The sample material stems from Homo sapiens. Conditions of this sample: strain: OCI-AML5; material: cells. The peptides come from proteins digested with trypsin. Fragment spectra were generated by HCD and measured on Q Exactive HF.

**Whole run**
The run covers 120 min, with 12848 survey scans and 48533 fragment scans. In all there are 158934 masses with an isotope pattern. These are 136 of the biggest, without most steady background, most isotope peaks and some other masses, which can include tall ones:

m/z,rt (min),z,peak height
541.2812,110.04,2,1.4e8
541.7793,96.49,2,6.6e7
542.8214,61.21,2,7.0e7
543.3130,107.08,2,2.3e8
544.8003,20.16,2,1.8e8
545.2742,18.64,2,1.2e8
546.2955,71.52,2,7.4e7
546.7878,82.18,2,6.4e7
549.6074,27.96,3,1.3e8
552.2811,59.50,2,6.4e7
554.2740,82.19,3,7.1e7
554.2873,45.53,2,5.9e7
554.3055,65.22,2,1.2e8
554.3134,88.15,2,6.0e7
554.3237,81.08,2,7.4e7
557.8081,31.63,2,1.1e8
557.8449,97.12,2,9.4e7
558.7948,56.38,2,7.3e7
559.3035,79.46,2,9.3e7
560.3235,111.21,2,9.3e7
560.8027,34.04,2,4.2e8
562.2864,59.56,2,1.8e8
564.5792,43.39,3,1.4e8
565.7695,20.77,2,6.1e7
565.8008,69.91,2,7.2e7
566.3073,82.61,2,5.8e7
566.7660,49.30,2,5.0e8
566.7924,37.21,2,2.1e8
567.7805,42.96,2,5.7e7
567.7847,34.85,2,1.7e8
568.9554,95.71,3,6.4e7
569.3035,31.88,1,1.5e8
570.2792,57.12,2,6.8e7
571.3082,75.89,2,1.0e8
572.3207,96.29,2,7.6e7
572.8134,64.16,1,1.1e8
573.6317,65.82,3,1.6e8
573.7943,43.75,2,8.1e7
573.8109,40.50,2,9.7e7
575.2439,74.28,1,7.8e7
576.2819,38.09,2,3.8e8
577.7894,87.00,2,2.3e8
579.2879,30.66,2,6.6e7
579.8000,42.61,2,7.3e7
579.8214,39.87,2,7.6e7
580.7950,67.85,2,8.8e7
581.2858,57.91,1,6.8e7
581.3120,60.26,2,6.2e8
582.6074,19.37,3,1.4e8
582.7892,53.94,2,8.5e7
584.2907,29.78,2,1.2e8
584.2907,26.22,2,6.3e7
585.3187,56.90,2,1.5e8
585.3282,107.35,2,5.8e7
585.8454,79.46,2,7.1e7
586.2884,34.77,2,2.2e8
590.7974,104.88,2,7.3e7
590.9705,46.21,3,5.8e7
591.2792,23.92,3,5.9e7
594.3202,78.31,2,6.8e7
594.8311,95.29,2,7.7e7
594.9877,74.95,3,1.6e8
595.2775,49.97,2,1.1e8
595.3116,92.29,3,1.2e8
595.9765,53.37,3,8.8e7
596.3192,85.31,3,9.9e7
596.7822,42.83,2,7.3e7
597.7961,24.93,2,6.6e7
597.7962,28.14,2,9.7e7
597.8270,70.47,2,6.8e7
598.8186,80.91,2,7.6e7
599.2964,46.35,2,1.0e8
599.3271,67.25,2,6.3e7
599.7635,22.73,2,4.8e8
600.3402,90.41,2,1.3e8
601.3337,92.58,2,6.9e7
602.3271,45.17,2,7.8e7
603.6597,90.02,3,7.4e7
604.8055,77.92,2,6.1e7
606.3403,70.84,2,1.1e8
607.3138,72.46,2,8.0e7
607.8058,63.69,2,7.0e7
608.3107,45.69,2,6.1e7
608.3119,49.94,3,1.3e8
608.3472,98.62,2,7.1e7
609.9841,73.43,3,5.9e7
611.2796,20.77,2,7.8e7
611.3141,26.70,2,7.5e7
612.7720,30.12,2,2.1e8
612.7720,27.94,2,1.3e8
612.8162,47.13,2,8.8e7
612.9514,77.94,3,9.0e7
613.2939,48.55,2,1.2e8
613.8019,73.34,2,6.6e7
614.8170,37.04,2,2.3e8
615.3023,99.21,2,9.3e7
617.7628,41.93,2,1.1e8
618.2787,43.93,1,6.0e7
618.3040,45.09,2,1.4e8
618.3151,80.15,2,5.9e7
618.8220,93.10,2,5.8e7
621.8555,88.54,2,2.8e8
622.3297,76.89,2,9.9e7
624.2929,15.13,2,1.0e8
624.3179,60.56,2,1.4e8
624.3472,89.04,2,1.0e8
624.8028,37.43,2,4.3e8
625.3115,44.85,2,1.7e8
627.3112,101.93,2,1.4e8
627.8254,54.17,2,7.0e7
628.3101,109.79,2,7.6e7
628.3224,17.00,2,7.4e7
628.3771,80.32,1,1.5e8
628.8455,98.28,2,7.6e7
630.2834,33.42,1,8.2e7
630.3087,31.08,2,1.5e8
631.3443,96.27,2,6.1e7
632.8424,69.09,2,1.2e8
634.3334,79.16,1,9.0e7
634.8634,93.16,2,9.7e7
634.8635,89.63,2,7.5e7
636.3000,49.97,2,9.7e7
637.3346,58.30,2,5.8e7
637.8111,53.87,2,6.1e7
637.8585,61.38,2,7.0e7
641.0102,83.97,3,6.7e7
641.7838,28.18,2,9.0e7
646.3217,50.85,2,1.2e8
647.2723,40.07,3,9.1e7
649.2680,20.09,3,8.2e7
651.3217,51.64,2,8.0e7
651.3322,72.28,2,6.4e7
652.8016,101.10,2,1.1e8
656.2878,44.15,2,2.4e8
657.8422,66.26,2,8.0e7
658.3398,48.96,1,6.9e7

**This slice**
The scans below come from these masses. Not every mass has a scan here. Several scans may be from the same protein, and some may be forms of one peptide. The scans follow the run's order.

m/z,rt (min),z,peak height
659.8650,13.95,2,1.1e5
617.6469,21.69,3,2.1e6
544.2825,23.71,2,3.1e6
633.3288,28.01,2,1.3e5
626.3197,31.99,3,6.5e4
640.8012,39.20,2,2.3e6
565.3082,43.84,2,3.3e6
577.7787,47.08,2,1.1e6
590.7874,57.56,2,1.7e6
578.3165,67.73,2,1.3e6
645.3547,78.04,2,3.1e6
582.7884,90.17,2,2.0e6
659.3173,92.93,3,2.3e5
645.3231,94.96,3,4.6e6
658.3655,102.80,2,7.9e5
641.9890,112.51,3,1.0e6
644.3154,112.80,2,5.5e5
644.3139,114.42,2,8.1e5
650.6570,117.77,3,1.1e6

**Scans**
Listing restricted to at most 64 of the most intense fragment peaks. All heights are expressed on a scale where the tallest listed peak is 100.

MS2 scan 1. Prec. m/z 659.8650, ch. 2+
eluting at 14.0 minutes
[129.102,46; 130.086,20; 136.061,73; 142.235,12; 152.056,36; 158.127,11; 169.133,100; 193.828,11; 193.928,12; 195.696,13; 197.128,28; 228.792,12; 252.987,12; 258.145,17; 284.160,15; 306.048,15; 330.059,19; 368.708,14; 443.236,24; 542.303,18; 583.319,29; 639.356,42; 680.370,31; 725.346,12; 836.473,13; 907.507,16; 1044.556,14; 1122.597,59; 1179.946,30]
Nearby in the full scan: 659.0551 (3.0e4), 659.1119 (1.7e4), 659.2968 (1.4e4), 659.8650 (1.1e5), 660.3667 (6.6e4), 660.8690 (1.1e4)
Annotation: 129.10 [y1-H2O], 130.09 [y1-NH3], 169.13 [a2], 197.13 [b2], 258.15 [y2-NH3], 284.16 [b3], 368.71 [b7++], 443.24 [SQAR internal], 583.32 [y5], 639.36 [b6], 680.37 [y6], 836.47 [y7], 907.51 [y8], 1044.56 [b10], 1122.60 [y10]
Rank 1: PVSQARPPPNQK
Certainty: 0.99
From: Parafibromin (CDC73, Q6P1J9)

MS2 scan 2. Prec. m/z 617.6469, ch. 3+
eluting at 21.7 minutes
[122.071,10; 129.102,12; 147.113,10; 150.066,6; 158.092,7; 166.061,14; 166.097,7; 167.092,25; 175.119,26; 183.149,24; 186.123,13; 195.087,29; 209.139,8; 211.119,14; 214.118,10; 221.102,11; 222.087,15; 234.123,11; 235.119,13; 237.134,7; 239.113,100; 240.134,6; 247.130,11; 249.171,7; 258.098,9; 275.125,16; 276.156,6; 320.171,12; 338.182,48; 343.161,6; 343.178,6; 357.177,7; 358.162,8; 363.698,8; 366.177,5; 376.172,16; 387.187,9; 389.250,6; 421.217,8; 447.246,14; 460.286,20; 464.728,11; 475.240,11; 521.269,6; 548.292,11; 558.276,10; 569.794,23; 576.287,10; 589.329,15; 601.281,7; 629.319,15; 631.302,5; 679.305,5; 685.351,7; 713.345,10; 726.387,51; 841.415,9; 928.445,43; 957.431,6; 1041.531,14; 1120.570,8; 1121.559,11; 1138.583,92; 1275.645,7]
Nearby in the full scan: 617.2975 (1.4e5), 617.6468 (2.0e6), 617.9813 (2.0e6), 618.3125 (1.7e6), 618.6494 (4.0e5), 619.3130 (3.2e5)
Annotation: 158.09 [y1-NH3], 175.12 [y1], 186.12 [y3-H2O++], 209.14 [HV-CO internal], 211.12 [a2], 221.10 [b2-H2O], 235.12 [HP internal], 237.13 [HV internal], 239.11 [b2], 247.13 [HH-CO internal], 275.13 [HH internal], 320.17 [b3-H2O], 338.18 [b3], 357.18 [b6++], 358.16 [THH-H2O internal], 363.70 [y6++], 376.17 [THH internal], 389.25 [y3], 460.29 [y4], 464.73 [y8++], 475.24 [HVTH internal], 521.27 [y9++], 548.29 [a5], 558.28 [b5-H2O], 569.79 [y10++], 576.29 [b5], 589.33 [y5], 629.32 [y11-H2O++], 679.31 [PISDHE internal], 685.35 [a6], 713.35 [b6], 726.39 [y6], 841.42 [y7], 928.45 [y8], 1041.53 [y9], 1120.57 [y10-H2O], 1121.56 [y10-NH3], 1138.58 [y10], 1275.65 [y11]
Rank 1: THVTHHPISDHEATLR
Certainty: 0.50
Other possibilities: THVTHHPLSDHEATLR, probability 0.50
From: HLA class I histocompatibility antigen, C alpha chain (HLA-C, P10321) (or a close relative)

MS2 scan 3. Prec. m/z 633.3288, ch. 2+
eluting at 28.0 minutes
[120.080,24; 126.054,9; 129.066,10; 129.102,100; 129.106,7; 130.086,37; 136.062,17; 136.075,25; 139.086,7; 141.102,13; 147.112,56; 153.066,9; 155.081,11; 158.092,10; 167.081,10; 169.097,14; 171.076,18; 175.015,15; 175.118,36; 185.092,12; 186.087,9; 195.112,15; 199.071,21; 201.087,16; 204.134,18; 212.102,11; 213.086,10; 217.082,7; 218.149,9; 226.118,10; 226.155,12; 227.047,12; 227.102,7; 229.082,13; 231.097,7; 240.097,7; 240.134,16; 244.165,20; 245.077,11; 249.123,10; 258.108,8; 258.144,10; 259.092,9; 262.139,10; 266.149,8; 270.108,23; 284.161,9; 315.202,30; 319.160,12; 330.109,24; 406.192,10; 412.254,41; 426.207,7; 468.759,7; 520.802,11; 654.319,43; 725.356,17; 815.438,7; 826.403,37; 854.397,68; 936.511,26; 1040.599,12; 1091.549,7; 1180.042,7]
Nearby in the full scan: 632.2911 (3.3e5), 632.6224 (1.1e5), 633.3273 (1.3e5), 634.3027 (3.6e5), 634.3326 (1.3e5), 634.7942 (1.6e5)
Annotation: 129.10 [y1-H2O], 130.09 [y1-NH3], 147.11 [y1], 218.15 [y2], 266.15 [PPA internal], 315.20 [y3], 412.25 [y4], 426.21 [b3], 654.32 [b5], 725.36 [b6], 826.40 [a7], 854.40 [b7]
Rank 1: (+26)-RNEIDAEPPAK
Certainty: 0.75
From: Ribosome biogenesis protein BRX1 homolog (BRIX1, Q8TDN6), if the peptide is right

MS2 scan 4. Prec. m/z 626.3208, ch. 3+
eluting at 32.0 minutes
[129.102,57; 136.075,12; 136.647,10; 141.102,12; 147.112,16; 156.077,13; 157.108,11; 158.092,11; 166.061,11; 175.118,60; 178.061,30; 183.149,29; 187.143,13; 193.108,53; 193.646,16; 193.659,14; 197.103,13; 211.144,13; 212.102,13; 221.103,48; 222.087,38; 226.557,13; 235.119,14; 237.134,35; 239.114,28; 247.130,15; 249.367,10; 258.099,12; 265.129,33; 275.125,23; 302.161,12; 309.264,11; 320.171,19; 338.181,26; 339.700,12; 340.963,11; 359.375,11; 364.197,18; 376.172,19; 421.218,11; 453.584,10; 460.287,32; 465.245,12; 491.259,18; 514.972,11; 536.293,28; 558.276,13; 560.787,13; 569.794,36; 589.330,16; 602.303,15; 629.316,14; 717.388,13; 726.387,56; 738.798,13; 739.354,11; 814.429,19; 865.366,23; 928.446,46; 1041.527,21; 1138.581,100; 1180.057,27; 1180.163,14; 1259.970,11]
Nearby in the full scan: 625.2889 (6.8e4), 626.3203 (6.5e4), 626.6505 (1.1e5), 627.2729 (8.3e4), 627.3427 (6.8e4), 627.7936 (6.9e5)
Annotation: 157.11 [y1-H2O], 158.09 [y1-NH3], 175.12 [y1], 237.13 [a2], 265.13 [b2], 320.17 [HVT-H2O internal], 338.18 [HVT internal], 364.20 [b3], 376.17 [THH internal], 460.29 [y4], 465.25 [b4], 560.79 [y10-H2O++], 569.79 [y10++], 589.33 [y5], 602.30 [b5], 629.32 [y11-H2O++], 726.39 [y6], 739.35 [b6], 928.45 [y8], 1041.53 [y9], 1138.58 [y10]
Rank 1: (+26)-THVTHHPISDHEATLR
Certainty: 0.25
Other possibilities: (+26)-THVTHHPLSDHEATLR, probability 0.25
From: HLA class I histocompatibility antigen, C alpha chain (HLA-C, P10321) (or a close relative), if the peptide is right

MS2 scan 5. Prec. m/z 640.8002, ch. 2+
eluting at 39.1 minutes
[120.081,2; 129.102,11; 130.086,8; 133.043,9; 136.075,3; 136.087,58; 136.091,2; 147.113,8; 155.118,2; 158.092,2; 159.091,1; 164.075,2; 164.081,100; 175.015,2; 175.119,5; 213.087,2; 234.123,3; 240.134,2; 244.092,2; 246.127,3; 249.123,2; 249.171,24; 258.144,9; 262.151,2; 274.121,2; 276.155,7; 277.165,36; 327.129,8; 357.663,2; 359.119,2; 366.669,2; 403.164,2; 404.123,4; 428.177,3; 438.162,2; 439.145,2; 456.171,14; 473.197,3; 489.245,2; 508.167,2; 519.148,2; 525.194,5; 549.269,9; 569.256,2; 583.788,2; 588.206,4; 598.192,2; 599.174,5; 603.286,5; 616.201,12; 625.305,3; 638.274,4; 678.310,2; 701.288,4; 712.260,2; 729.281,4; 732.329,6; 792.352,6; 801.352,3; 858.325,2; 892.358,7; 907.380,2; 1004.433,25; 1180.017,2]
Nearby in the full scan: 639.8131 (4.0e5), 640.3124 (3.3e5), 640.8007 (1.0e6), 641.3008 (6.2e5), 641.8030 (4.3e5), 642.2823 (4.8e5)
Annotation: 129.10 [y1-H2O], 130.09 [y1-NH3], 133.04 [immonium C(cam)], 136.09 [a1], 147.11 [y1], 164.08 [b1], 213.09 [PD internal], 244.09 [NE internal], 246.13 [C(cam)I-CO internal], 249.17 [a2], 258.14 [y2-H2O], 274.12 [C(cam)I internal], 276.16 [y2], 277.17 [b2], 327.13 [PDN internal], 357.66 [b6-H2O++], 359.12 [DNE internal], 366.67 [b6++], 403.16 [EC(cam)I internal], 404.12 [NEC(cam) internal], 456.17 [PDNE internal], 489.25 [b4], 519.15 [DNEC(cam) internal], 549.27 [y4], 603.29 [b5], 616.20 [PDNEC(cam) internal], 678.31 [y5], 729.28 [PDNEC(cam)I internal], 732.33 [b6], 792.35 [y6], 892.36 [b7], 907.38 [y7], 1004.43 [y8]
Rank 1: (+26)-HLPDNEC(cam)IEK
Certainty: 0.90
From: Arginine--tRNA ligase, cytoplasmic (RARS1, P54136)

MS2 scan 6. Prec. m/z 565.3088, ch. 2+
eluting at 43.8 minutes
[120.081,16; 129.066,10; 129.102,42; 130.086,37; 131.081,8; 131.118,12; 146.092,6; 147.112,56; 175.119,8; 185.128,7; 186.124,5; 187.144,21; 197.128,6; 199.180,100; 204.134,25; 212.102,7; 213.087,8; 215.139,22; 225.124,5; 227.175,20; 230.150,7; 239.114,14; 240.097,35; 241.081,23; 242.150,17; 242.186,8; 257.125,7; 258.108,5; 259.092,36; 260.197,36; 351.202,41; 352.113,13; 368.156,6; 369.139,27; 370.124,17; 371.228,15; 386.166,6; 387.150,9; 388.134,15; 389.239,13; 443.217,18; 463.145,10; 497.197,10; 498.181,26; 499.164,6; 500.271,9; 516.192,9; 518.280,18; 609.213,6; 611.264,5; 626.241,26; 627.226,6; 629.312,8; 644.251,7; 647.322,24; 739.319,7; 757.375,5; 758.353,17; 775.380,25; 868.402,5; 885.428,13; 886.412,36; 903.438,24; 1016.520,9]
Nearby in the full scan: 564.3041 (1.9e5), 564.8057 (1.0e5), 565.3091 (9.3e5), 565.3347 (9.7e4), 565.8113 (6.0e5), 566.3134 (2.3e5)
Annotation: 129.10 [y1-H2O], 130.09 [y1-NH3], 147.11 [y1], 199.18 [a2], 227.18 [b2], 240.10 [QE-H2O internal], 241.08 [EE-H2O internal], 242.15 [LQ internal], 242.19 [y2-H2O], 257.13 [QQ internal], 258.11 [QE internal], 259.09 [EE internal], 260.20 [y2], 368.16 [QQE-H2O internal], 369.14 [QEE-H2O internal], 370.12 [EEE-H2O internal], 371.23 [y3-H2O], 386.17 [QQE internal], 387.15 [QEE internal], 388.13 [EEE internal], 389.24 [y3], 443.22 [y7-H2O++], 500.27 [y4-H2O], 516.19 [QEEE internal], 518.28 [y4], 629.31 [y5-H2O], 647.32 [y5], 757.38 [y6-H2O], 758.35 [y6-NH3], 775.38 [y6], 885.43 [y7-H2O], 886.41 [y7-NH3], 903.44 [y7], 1016.52 [y8]
Rank 1: LLQQEEEIK
Certainty: 0.99
From: Arginine--tRNA ligase, cytoplasmic (RARS1, P54136)

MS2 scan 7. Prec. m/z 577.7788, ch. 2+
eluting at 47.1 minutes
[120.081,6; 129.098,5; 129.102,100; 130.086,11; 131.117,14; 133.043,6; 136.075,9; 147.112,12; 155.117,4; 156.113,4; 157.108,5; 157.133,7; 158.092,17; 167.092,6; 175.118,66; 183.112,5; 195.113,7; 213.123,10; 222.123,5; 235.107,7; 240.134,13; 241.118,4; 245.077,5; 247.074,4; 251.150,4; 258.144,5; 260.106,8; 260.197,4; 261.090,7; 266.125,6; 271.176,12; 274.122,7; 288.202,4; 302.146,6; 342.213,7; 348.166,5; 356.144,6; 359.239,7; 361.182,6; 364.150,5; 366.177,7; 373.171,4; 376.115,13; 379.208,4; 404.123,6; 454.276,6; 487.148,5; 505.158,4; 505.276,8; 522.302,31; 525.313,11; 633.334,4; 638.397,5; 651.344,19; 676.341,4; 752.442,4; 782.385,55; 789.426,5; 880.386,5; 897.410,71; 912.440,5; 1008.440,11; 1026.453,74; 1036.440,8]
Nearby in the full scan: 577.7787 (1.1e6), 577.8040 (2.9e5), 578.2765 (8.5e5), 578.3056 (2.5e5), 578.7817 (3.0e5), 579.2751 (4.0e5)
Annotation: 136.08 [immonium Y], 157.11 [y1-H2O], 158.09 [y1-NH3], 175.12 [y1], 235.11 [YA internal], 240.13 [b2-H2O], 241.12 [b2-NH3], 245.08 [ED internal], 247.07 [DM internal], 258.14 [b2], 261.09 [ME internal], 271.18 [y2-NH3], 288.20 [y2], 342.21 [y3-NH3], 356.14 [b3-NH3], 359.24 [y3], 364.15 [EYA internal], 373.17 [b3], 376.12 [EDM internal], 505.16 [EDME internal], 505.28 [y4-NH3], 522.30 [y4], 633.33 [y5-H2O], 651.34 [y5], 782.39 [y6], 880.39 [y7-NH3], 897.41 [y7], 1008.44 [y8-H2O], 1026.45 [y8]
Rank 1: KEDMEYALR
Certainty: 0.99
From: Serine/arginine-rich splicing factor 9 (SRSF9, Q13242)
Probable second peptide in the scan: LC(cam)ENIAGHLK, 2+, precursor 577.80. Ions: 147.11 [y1], 260.20 [y2], 274.12 [b2], 454.28 [y4], 525.31 [y5], 638.40 [y6], 752.44 [y7]

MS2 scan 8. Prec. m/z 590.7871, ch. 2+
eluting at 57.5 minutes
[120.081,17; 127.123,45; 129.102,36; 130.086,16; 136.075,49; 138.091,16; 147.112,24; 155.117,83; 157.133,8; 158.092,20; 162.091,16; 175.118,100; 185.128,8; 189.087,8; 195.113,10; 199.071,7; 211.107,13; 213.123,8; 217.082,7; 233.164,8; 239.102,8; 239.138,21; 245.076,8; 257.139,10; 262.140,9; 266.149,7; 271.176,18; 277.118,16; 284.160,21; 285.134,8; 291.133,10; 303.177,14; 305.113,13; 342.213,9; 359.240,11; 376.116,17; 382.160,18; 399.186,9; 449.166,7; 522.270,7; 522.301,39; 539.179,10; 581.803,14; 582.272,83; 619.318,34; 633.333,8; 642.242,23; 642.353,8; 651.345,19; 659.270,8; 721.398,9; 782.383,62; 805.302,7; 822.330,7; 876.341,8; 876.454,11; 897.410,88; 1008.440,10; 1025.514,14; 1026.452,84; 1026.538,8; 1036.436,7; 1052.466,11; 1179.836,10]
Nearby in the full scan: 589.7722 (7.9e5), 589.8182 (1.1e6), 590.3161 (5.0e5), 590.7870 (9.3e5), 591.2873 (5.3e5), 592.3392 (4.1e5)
Relative to scan 7, this peptide measures about 26.02 Da heavier. The peaks in common include scan 7's y1, y3, y4, y5, y6, y7 and y8. Shifted by that mass: that scan's b2 to 284.16, b3 to 399.19.
Annotation: 127.12 [a1], 136.08 [immonium Y], 155.12 [b1], 157.13 [AL-CO internal], 158.09 [y1-NH3], 175.12 [y1], 185.13 [AL internal], 217.08 [ED-CO internal], 245.08 [ED internal], 266.15 [b2-H2O], 271.18 [y2-NH3], 284.16 [b2], 342.21 [y3-NH3], 359.24 [y3], 376.12 [EDM internal], 382.16 [b3-NH3], 399.19 [b3], 522.30 [y4], 539.18 [DMEY internal], 582.27 [p-NH3++], 633.33 [y5-H2O], 642.24 [b5-NH3], 651.35 [y5], 659.27 [b5], 782.38 [y6], 805.30 [b6-NH3], 822.33 [b6], 876.34 [b7-NH3], 897.41 [y7], 1008.44 [y8-H2O], 1026.45 [y8]
Rank 1: (+26)-KEDMEYALR
Certainty: 0.90
From: Serine/arginine-rich splicing factor 9 (SRSF9, Q13242)

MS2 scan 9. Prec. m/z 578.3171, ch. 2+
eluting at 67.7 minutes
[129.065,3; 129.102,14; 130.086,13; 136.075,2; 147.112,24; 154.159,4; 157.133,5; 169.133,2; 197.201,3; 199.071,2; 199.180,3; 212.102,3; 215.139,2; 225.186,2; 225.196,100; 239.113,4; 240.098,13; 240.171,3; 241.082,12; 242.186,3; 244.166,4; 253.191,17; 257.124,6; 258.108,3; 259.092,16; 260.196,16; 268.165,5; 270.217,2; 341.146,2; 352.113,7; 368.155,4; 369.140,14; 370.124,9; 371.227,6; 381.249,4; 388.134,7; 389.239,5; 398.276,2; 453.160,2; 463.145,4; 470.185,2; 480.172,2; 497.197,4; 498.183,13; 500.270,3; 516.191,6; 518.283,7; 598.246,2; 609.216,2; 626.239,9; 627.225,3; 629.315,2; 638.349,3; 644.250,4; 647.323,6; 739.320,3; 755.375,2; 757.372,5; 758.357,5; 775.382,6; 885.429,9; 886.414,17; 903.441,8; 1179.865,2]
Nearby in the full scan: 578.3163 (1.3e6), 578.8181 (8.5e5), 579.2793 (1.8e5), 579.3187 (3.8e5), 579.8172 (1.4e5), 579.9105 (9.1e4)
Compared with scan 6, this peptide measures about 26.02 Da heavier. Shared peaks include scan 6's y1, y2, y3, y4, y5, y6 and y7. Shifted by that mass: that scan's b2 to 253.19.
Annotation: 129.10 [y1-H2O], 130.09 [y1-NH3], 147.11 [y1], 225.20 [a2], 240.10 [QE-H2O internal], 241.08 [EE-H2O internal], 242.19 [y2-H2O], 253.19 [b2], 257.12 [QQ internal], 258.11 [QE internal], 259.09 [EE internal], 260.20 [y2], 370.12 [EEE-H2O internal], 371.23 [y3-H2O], 381.25 [b3], 388.13 [EEE internal], 389.24 [y3], 500.27 [y4-H2O], 516.19 [QEEE internal], 518.28 [y4], 629.32 [y5-H2O], 638.35 [b5], 647.32 [y5], 757.37 [y6-H2O], 758.36 [y6-NH3], 775.38 [y6], 885.43 [y7-H2O], 886.41 [y7-NH3], 903.44 [y7]
Rank 1: (+26)-LLQQEEEIK
Certainty: 0.85
From: Arginine--tRNA ligase, cytoplasmic (RARS1, P54136)

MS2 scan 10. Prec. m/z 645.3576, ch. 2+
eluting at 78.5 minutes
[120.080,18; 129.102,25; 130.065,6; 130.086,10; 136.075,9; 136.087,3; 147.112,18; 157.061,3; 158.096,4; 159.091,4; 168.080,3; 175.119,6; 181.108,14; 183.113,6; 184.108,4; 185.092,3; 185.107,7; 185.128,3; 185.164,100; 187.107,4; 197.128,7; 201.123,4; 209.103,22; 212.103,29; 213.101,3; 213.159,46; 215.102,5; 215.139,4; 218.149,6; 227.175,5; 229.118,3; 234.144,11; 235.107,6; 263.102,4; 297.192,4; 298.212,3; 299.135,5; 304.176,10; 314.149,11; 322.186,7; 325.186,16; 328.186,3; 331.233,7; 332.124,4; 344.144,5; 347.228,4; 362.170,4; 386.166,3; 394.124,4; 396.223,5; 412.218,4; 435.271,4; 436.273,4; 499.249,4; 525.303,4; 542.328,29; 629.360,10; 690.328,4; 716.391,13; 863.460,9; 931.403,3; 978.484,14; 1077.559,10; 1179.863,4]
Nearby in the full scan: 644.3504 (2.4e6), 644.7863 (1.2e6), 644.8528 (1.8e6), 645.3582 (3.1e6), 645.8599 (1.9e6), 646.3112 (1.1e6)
Annotation: 120.08 [immonium F], 129.10 [y1-H2O], 130.09 [y1-NH3], 147.11 [y1], 184.11 [PN-CO internal], 185.09 [SP internal], 185.13 [IA internal], 185.16 [a2], 187.11 [VD-CO internal], 201.12 [y2-NH3], 212.10 [PN internal], 213.16 [b2], 215.10 [VD internal], 218.15 [y2], 235.11 [FS internal], 263.10 [DF internal], 299.14 [SPN internal], 325.19 [PNI internal], 328.19 [IVD internal], 331.23 [y3], 362.17 [VDF internal], 386.17 [SSPN internal], 396.22 [PNIA internal], 412.22 [SPNI internal], 525.30 [y5-NH3], 542.33 [y5], 629.36 [y6], 716.39 [y7], 863.46 [y8], 978.48 [y9], 1077.56 [y10]
Rank 1: VIVDFSSPNIAK
Certainty: 0.99
From: Arginine--tRNA ligase, cytoplasmic (RARS1, P54136)

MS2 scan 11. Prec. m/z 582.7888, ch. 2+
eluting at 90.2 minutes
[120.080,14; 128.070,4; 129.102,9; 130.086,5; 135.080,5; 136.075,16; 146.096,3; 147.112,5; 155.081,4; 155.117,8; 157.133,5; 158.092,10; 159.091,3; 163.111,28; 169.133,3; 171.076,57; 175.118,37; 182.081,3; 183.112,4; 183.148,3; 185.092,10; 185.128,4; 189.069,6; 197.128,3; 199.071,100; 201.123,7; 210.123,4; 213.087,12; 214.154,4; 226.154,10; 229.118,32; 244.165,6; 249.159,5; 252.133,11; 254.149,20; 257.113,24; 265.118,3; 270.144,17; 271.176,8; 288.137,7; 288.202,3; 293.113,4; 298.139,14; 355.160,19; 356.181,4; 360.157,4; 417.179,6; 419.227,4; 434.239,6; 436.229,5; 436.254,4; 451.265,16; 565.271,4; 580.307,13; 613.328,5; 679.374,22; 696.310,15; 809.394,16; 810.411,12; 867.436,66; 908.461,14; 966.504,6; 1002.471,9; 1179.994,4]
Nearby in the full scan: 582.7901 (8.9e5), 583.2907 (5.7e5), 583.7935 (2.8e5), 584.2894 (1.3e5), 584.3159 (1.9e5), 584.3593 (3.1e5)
Annotation: 136.08 [immonium Y], 158.09 [y1-NH3], 171.08 [a2], 175.12 [y1], 189.07 [GM internal], 199.07 [b2], 201.12 [VE-CO internal], 229.12 [VE internal], 265.12 [EY-CO internal], 270.14 [a3], 271.18 [y2-NH3], 288.14 [VGM internal], 288.20 [y2], 293.11 [EY internal], 298.14 [b3], 355.16 [b4], 360.16 [MVE internal], 417.18 [GMVE internal], 434.24 [y3-NH3], 451.27 [y3], 580.31 [y4], 679.37 [y5], 810.41 [y6], 867.44 [y7], 966.50 [y8]
Rank 1: (+26)-DGVGMVEYLR
Certainty: 0.90
From: Serine/arginine-rich splicing factor 9 (SRSF9, Q13242)

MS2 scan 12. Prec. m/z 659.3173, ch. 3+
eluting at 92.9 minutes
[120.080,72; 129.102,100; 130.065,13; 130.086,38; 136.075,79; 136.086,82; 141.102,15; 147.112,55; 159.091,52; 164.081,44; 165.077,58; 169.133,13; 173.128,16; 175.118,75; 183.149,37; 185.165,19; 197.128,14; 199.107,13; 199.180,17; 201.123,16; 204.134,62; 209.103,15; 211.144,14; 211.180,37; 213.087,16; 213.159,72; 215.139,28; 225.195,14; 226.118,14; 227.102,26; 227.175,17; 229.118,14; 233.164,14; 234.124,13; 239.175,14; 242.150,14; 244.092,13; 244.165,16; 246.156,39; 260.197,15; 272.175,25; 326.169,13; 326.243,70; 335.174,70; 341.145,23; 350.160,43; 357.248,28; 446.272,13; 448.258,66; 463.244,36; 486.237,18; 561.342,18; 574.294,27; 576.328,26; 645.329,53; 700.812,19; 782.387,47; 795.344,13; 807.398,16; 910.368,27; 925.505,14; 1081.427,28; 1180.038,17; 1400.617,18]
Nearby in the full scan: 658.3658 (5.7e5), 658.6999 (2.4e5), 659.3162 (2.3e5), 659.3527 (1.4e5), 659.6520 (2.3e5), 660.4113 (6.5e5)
Annotation: 136.08 [immonium Y], 136.09 [a1], 159.09 [immonium W], 164.08 [b1], 175.12 [y1], 246.16 [y2], 341.15 [PQD internal], 350.16 [b2], 463.24 [b3], 574.29 [y5], 576.33 [b4], 645.33 [y6], 700.81 [y12++], 782.39 [y7], 1400.62 [y12]
Rank 1: (+26)-HWILPQDYDHAQAEAR
Certainty: 0.90
From: Reticulocalbin-1 (RCN1, Q15293)

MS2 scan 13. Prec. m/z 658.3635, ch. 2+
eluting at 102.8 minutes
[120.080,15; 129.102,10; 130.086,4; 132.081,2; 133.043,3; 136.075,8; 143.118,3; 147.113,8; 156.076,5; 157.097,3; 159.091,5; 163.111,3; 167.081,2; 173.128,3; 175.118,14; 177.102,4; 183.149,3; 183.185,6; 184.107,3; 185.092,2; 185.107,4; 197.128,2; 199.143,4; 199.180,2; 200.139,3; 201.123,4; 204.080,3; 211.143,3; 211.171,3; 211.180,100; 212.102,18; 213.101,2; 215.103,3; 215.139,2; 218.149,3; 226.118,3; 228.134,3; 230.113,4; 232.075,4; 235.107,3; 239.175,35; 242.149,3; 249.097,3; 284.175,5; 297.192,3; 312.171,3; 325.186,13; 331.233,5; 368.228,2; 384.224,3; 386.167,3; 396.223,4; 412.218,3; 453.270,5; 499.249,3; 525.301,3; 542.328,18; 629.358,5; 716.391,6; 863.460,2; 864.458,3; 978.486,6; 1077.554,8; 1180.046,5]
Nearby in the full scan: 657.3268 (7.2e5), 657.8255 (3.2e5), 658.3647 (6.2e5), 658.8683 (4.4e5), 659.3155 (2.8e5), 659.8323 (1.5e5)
Against scan 10, the neutral mass is about 26.01 Da heavier. The peaks in common include that scan's y2, y3, y5, y6, y7, y8, y9 and y10. Shifted by that mass: that scan's b2 to 239.18.
Annotation: 120.08 [immonium F], 129.10 [y1-H2O], 130.09 [y1-NH3], 147.11 [y1], 157.10 [SP-CO internal], 167.08 [SP-H2O internal], 184.11 [PN-CO internal], 185.09 [SP internal], 200.14 [y2-H2O], 201.12 [y2-NH3], 211.18 [a2], 212.10 [PN internal], 215.10 [VD internal], 218.15 [y2], 228.13 [NI internal], 235.11 [FS internal], 239.18 [b2], 325.19 [PNI internal], 331.23 [y3], 386.17 [SSPN internal], 396.22 [PNIA internal], 412.22 [SPNI internal], 453.27 [b4], 525.30 [y5-NH3], 542.33 [y5], 629.36 [y6], 716.39 [y7], 863.46 [y8], 978.49 [y9], 1077.55 [y10]
Rank 1: (+26)-VIVDFSSPNIAK
Certainty: 0.85
From: Arginine--tRNA ligase, cytoplasmic (RARS1, P54136)

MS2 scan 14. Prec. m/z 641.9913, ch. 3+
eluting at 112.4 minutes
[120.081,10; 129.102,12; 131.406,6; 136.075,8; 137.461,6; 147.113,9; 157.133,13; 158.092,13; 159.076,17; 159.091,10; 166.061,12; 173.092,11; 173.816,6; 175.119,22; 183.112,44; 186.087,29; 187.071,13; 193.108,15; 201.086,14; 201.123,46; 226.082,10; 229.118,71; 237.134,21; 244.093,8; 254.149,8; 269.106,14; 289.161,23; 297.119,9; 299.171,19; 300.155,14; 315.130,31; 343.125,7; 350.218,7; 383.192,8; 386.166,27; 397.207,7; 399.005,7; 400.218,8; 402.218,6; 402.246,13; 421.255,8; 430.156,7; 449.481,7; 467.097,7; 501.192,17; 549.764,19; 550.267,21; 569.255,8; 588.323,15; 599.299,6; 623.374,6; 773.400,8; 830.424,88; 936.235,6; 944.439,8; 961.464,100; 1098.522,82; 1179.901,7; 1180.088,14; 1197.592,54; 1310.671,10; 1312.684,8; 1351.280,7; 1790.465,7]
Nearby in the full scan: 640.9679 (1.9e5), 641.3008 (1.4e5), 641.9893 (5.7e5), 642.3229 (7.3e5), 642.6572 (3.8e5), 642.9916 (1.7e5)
Annotation: 158.09 [y1-NH3], 159.08 [DA-CO internal], 159.09 [immonium W], 173.09 [AE-CO internal], 175.12 [y1], 186.09 [NA internal], 187.07 [DA internal], 201.09 [AE internal], 201.12 [a2], 226.08 [EN-H2O internal], 229.12 [b2], 237.13 [VH internal], 244.09 [EN internal], 269.11 [HM internal], 289.16 [y3], 297.12 [AEN-H2O internal], 299.17 [NAI internal], 300.16 [b3], 315.13 [AEN internal], 350.22 [IVH internal], 386.17 [AENA internal], 402.25 [y4], 421.26 [AIVH internal], 430.16 [DAEN internal], 549.76 [y10++], 550.27 [y10++ M+1], 588.32 [y5], 599.30 [y11++], 773.40 [y7], 830.42 [y8], 944.44 [y9-NH3], 961.46 [y9], 1098.52 [y10], 1197.59 [y11], 1310.67 [y12]
Rank 1: LDAENAIVHMGGQWLGGR
Certainty: 0.99
From: Nucleolysin TIAR (TIAL1, Q01085)

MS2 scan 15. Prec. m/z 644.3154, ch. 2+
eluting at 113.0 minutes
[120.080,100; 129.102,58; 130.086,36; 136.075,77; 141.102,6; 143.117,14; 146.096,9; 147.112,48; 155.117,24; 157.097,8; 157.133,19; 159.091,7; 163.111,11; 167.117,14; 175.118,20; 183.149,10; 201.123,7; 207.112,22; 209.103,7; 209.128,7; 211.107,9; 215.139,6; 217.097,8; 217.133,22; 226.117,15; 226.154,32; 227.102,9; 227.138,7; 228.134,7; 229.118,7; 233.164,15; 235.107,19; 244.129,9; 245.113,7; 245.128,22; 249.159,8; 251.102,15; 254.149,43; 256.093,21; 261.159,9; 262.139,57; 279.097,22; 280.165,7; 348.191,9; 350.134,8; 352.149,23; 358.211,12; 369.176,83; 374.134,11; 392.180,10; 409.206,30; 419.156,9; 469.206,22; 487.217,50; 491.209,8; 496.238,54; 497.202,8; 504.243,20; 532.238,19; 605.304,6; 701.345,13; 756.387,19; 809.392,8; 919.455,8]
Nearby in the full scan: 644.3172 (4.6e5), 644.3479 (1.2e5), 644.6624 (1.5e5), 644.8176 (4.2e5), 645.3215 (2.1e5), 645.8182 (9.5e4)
Annotation: 120.08 [immonium F], 129.10 [y1-H2O], 130.09 [y1-NH3], 136.08 [immonium Y], 147.11 [y1], 207.11 [FS-CO internal], 217.10 [FS-H2O internal], 226.15 [a2], 233.16 [IF-CO internal], 235.11 [FS internal], 244.13 [y2-H2O], 245.11 [y2-NH3], 251.10 [DY-CO internal], 254.15 [b2], 261.16 [IF internal], 262.14 [y2], 279.10 [DY internal], 348.19 [IFS internal], 350.13 [SFD internal], 352.15 [b3-NH3], 369.18 [b3], 392.18 [y3-NH3], 409.21 [y3], 496.24 [y4], 497.20 [FSFD internal], 504.24 [a4], 532.24 [b4], 756.39 [y6], 919.46 [y7]
Rank 1: (+26)-LNDYIFSFDK
Certainty: 0.90
From: Arginine--tRNA ligase, cytoplasmic (RARS1, P54136)

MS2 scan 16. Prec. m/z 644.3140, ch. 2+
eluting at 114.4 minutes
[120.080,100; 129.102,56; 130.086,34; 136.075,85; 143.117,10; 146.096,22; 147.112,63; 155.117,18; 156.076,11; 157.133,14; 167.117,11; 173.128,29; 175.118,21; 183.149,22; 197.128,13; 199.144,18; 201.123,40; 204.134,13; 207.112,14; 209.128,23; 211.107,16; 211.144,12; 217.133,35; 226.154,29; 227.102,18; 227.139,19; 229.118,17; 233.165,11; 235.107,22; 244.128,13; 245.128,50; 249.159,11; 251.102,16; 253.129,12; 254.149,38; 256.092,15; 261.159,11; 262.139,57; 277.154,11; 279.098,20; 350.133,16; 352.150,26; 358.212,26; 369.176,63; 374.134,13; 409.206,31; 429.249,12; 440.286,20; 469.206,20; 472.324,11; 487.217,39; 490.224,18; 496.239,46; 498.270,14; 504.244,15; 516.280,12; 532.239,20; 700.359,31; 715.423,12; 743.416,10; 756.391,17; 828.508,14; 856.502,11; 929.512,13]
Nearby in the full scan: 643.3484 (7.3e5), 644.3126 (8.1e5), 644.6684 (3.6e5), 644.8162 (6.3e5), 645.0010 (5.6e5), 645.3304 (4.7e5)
Same precursor as scan 15. Shared peaks include scan 15's b2, b3, b4, y1, y2, y3, y4 and y6.
Annotation: 120.08 [immonium F], 129.10 [y1-H2O], 130.09 [y1-NH3], 136.08 [immonium Y], 147.11 [y1], 226.15 [a2], 244.13 [y2-H2O], 254.15 [b2], 262.14 [y2], 350.13 [SFD internal], 352.15 [b3-NH3], 369.18 [b3], 409.21 [y3], 496.24 [y4], 504.24 [a4], 532.24 [b4], 756.39 [y6]
Rank 1: (+26)-LNDYIFSFDK
Certainty: 0.90
From: Arginine--tRNA ligase, cytoplasmic (RARS1, P54136)

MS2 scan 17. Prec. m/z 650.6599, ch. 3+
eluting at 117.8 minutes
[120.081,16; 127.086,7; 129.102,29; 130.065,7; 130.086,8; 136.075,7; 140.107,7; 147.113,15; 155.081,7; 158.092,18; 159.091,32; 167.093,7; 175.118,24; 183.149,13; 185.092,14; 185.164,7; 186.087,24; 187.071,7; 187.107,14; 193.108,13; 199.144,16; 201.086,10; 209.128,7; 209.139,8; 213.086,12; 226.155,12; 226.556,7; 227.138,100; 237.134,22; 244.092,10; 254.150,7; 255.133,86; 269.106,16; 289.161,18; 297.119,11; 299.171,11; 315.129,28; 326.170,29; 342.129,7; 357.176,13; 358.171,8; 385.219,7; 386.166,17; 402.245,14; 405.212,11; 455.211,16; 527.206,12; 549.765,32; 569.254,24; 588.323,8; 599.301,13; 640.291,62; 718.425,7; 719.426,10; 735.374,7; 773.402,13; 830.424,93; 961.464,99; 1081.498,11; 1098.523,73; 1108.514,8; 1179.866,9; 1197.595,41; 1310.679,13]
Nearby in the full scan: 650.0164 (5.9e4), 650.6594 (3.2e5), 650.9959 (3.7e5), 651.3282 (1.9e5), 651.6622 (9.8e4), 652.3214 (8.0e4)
Against scan 14, the neutral mass is about 26.01 Da heavier. The peaks in common include scan 14's y7, y8, y9, y10, y10++, y11, y11++ and y12. Shifted by that mass: that scan's b3 to 326.17.
Annotation: 140.11 [b1], 158.09 [y1-NH3], 159.09 [immonium W], 175.12 [y1], 186.09 [NA internal], 187.07 [DA internal], 201.09 [AE internal], 209.14 [VH-CO internal], 227.14 [a2], 237.13 [VH internal], 244.09 [EN internal], 255.13 [b2], 269.11 [HM internal], 289.16 [y3], 297.12 [AEN-H2O internal], 299.17 [NAI internal], 315.13 [AEN internal], 326.17 [b3], 385.22 [y4-NH3], 386.17 [AENA internal], 402.25 [y4], 455.21 [b4], 549.77 [y10++], 569.25 [b5], 588.32 [y5], 599.30 [y11++], 640.29 [b6], 773.40 [y7], 830.42 [y8], 961.46 [y9], 1081.50 [y10-NH3], 1098.52 [y10], 1197.60 [y11], 1310.68 [y12]
Rank 1: (+26)-LDAENAIVHMGGQWLGGR
Certainty: 0.90
From: Nucleolysin TIAR (TIAL1, Q01085)

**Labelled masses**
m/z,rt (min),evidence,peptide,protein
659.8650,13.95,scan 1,PVSQARPPPNQK,CDC73
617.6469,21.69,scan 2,THVTHHPISDHEATLR (I or L uncertain),HLA-C (or a close relative)
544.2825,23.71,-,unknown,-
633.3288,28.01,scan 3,(+26)-RNEIDAEPPAK (uncertain),"BRIX1, if the peptide is right"
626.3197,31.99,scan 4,(+26)-THVTHHPISDHEATLR (only a guess),"HLA-C (or a close relative), if the peptide is right"
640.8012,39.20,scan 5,(+26)-HLPDNEC(cam)IEK,RARS1
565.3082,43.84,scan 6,LLQQEEEIK,RARS1
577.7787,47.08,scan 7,KEDMEYALR,SRSF9
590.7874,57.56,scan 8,(+26)-KEDMEYALR,SRSF9
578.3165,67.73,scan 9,(+26)-LLQQEEEIK,RARS1
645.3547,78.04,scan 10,VIVDFSSPNIAK,RARS1
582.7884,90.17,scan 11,(+26)-DGVGMVEYLR,SRSF9
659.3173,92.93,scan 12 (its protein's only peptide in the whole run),(+26)-HWILPQDYDHAQAEAR,RCN1 (rests on one peptide)
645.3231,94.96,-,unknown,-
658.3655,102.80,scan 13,(+26)-VIVDFSSPNIAK,RARS1
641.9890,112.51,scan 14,LDAENAIVHMGGQWLGGR,TIAL1
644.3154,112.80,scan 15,(+26)-LNDYIFSFDK,RARS1
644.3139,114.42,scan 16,(+26)-LNDYIFSFDK,RARS1
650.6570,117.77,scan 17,(+26)-LDAENAIVHMGGQWLGGR,TIAL1

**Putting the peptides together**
- Scans 5, 6, 9, 10, 13, 15 and 16: 4 peptides of Arginine--tRNA ligase, cytoplasmic (RARS1, P54136). These scans cover residues 12-20, 144-153, 194-205 and 513-522 of its 660 residues.
- Scans 7, 8 and 11: 2 peptides of Serine/arginine-rich splicing factor 9 (SRSF9, Q13242). These scans cover residues 145-163 of its 221 residues.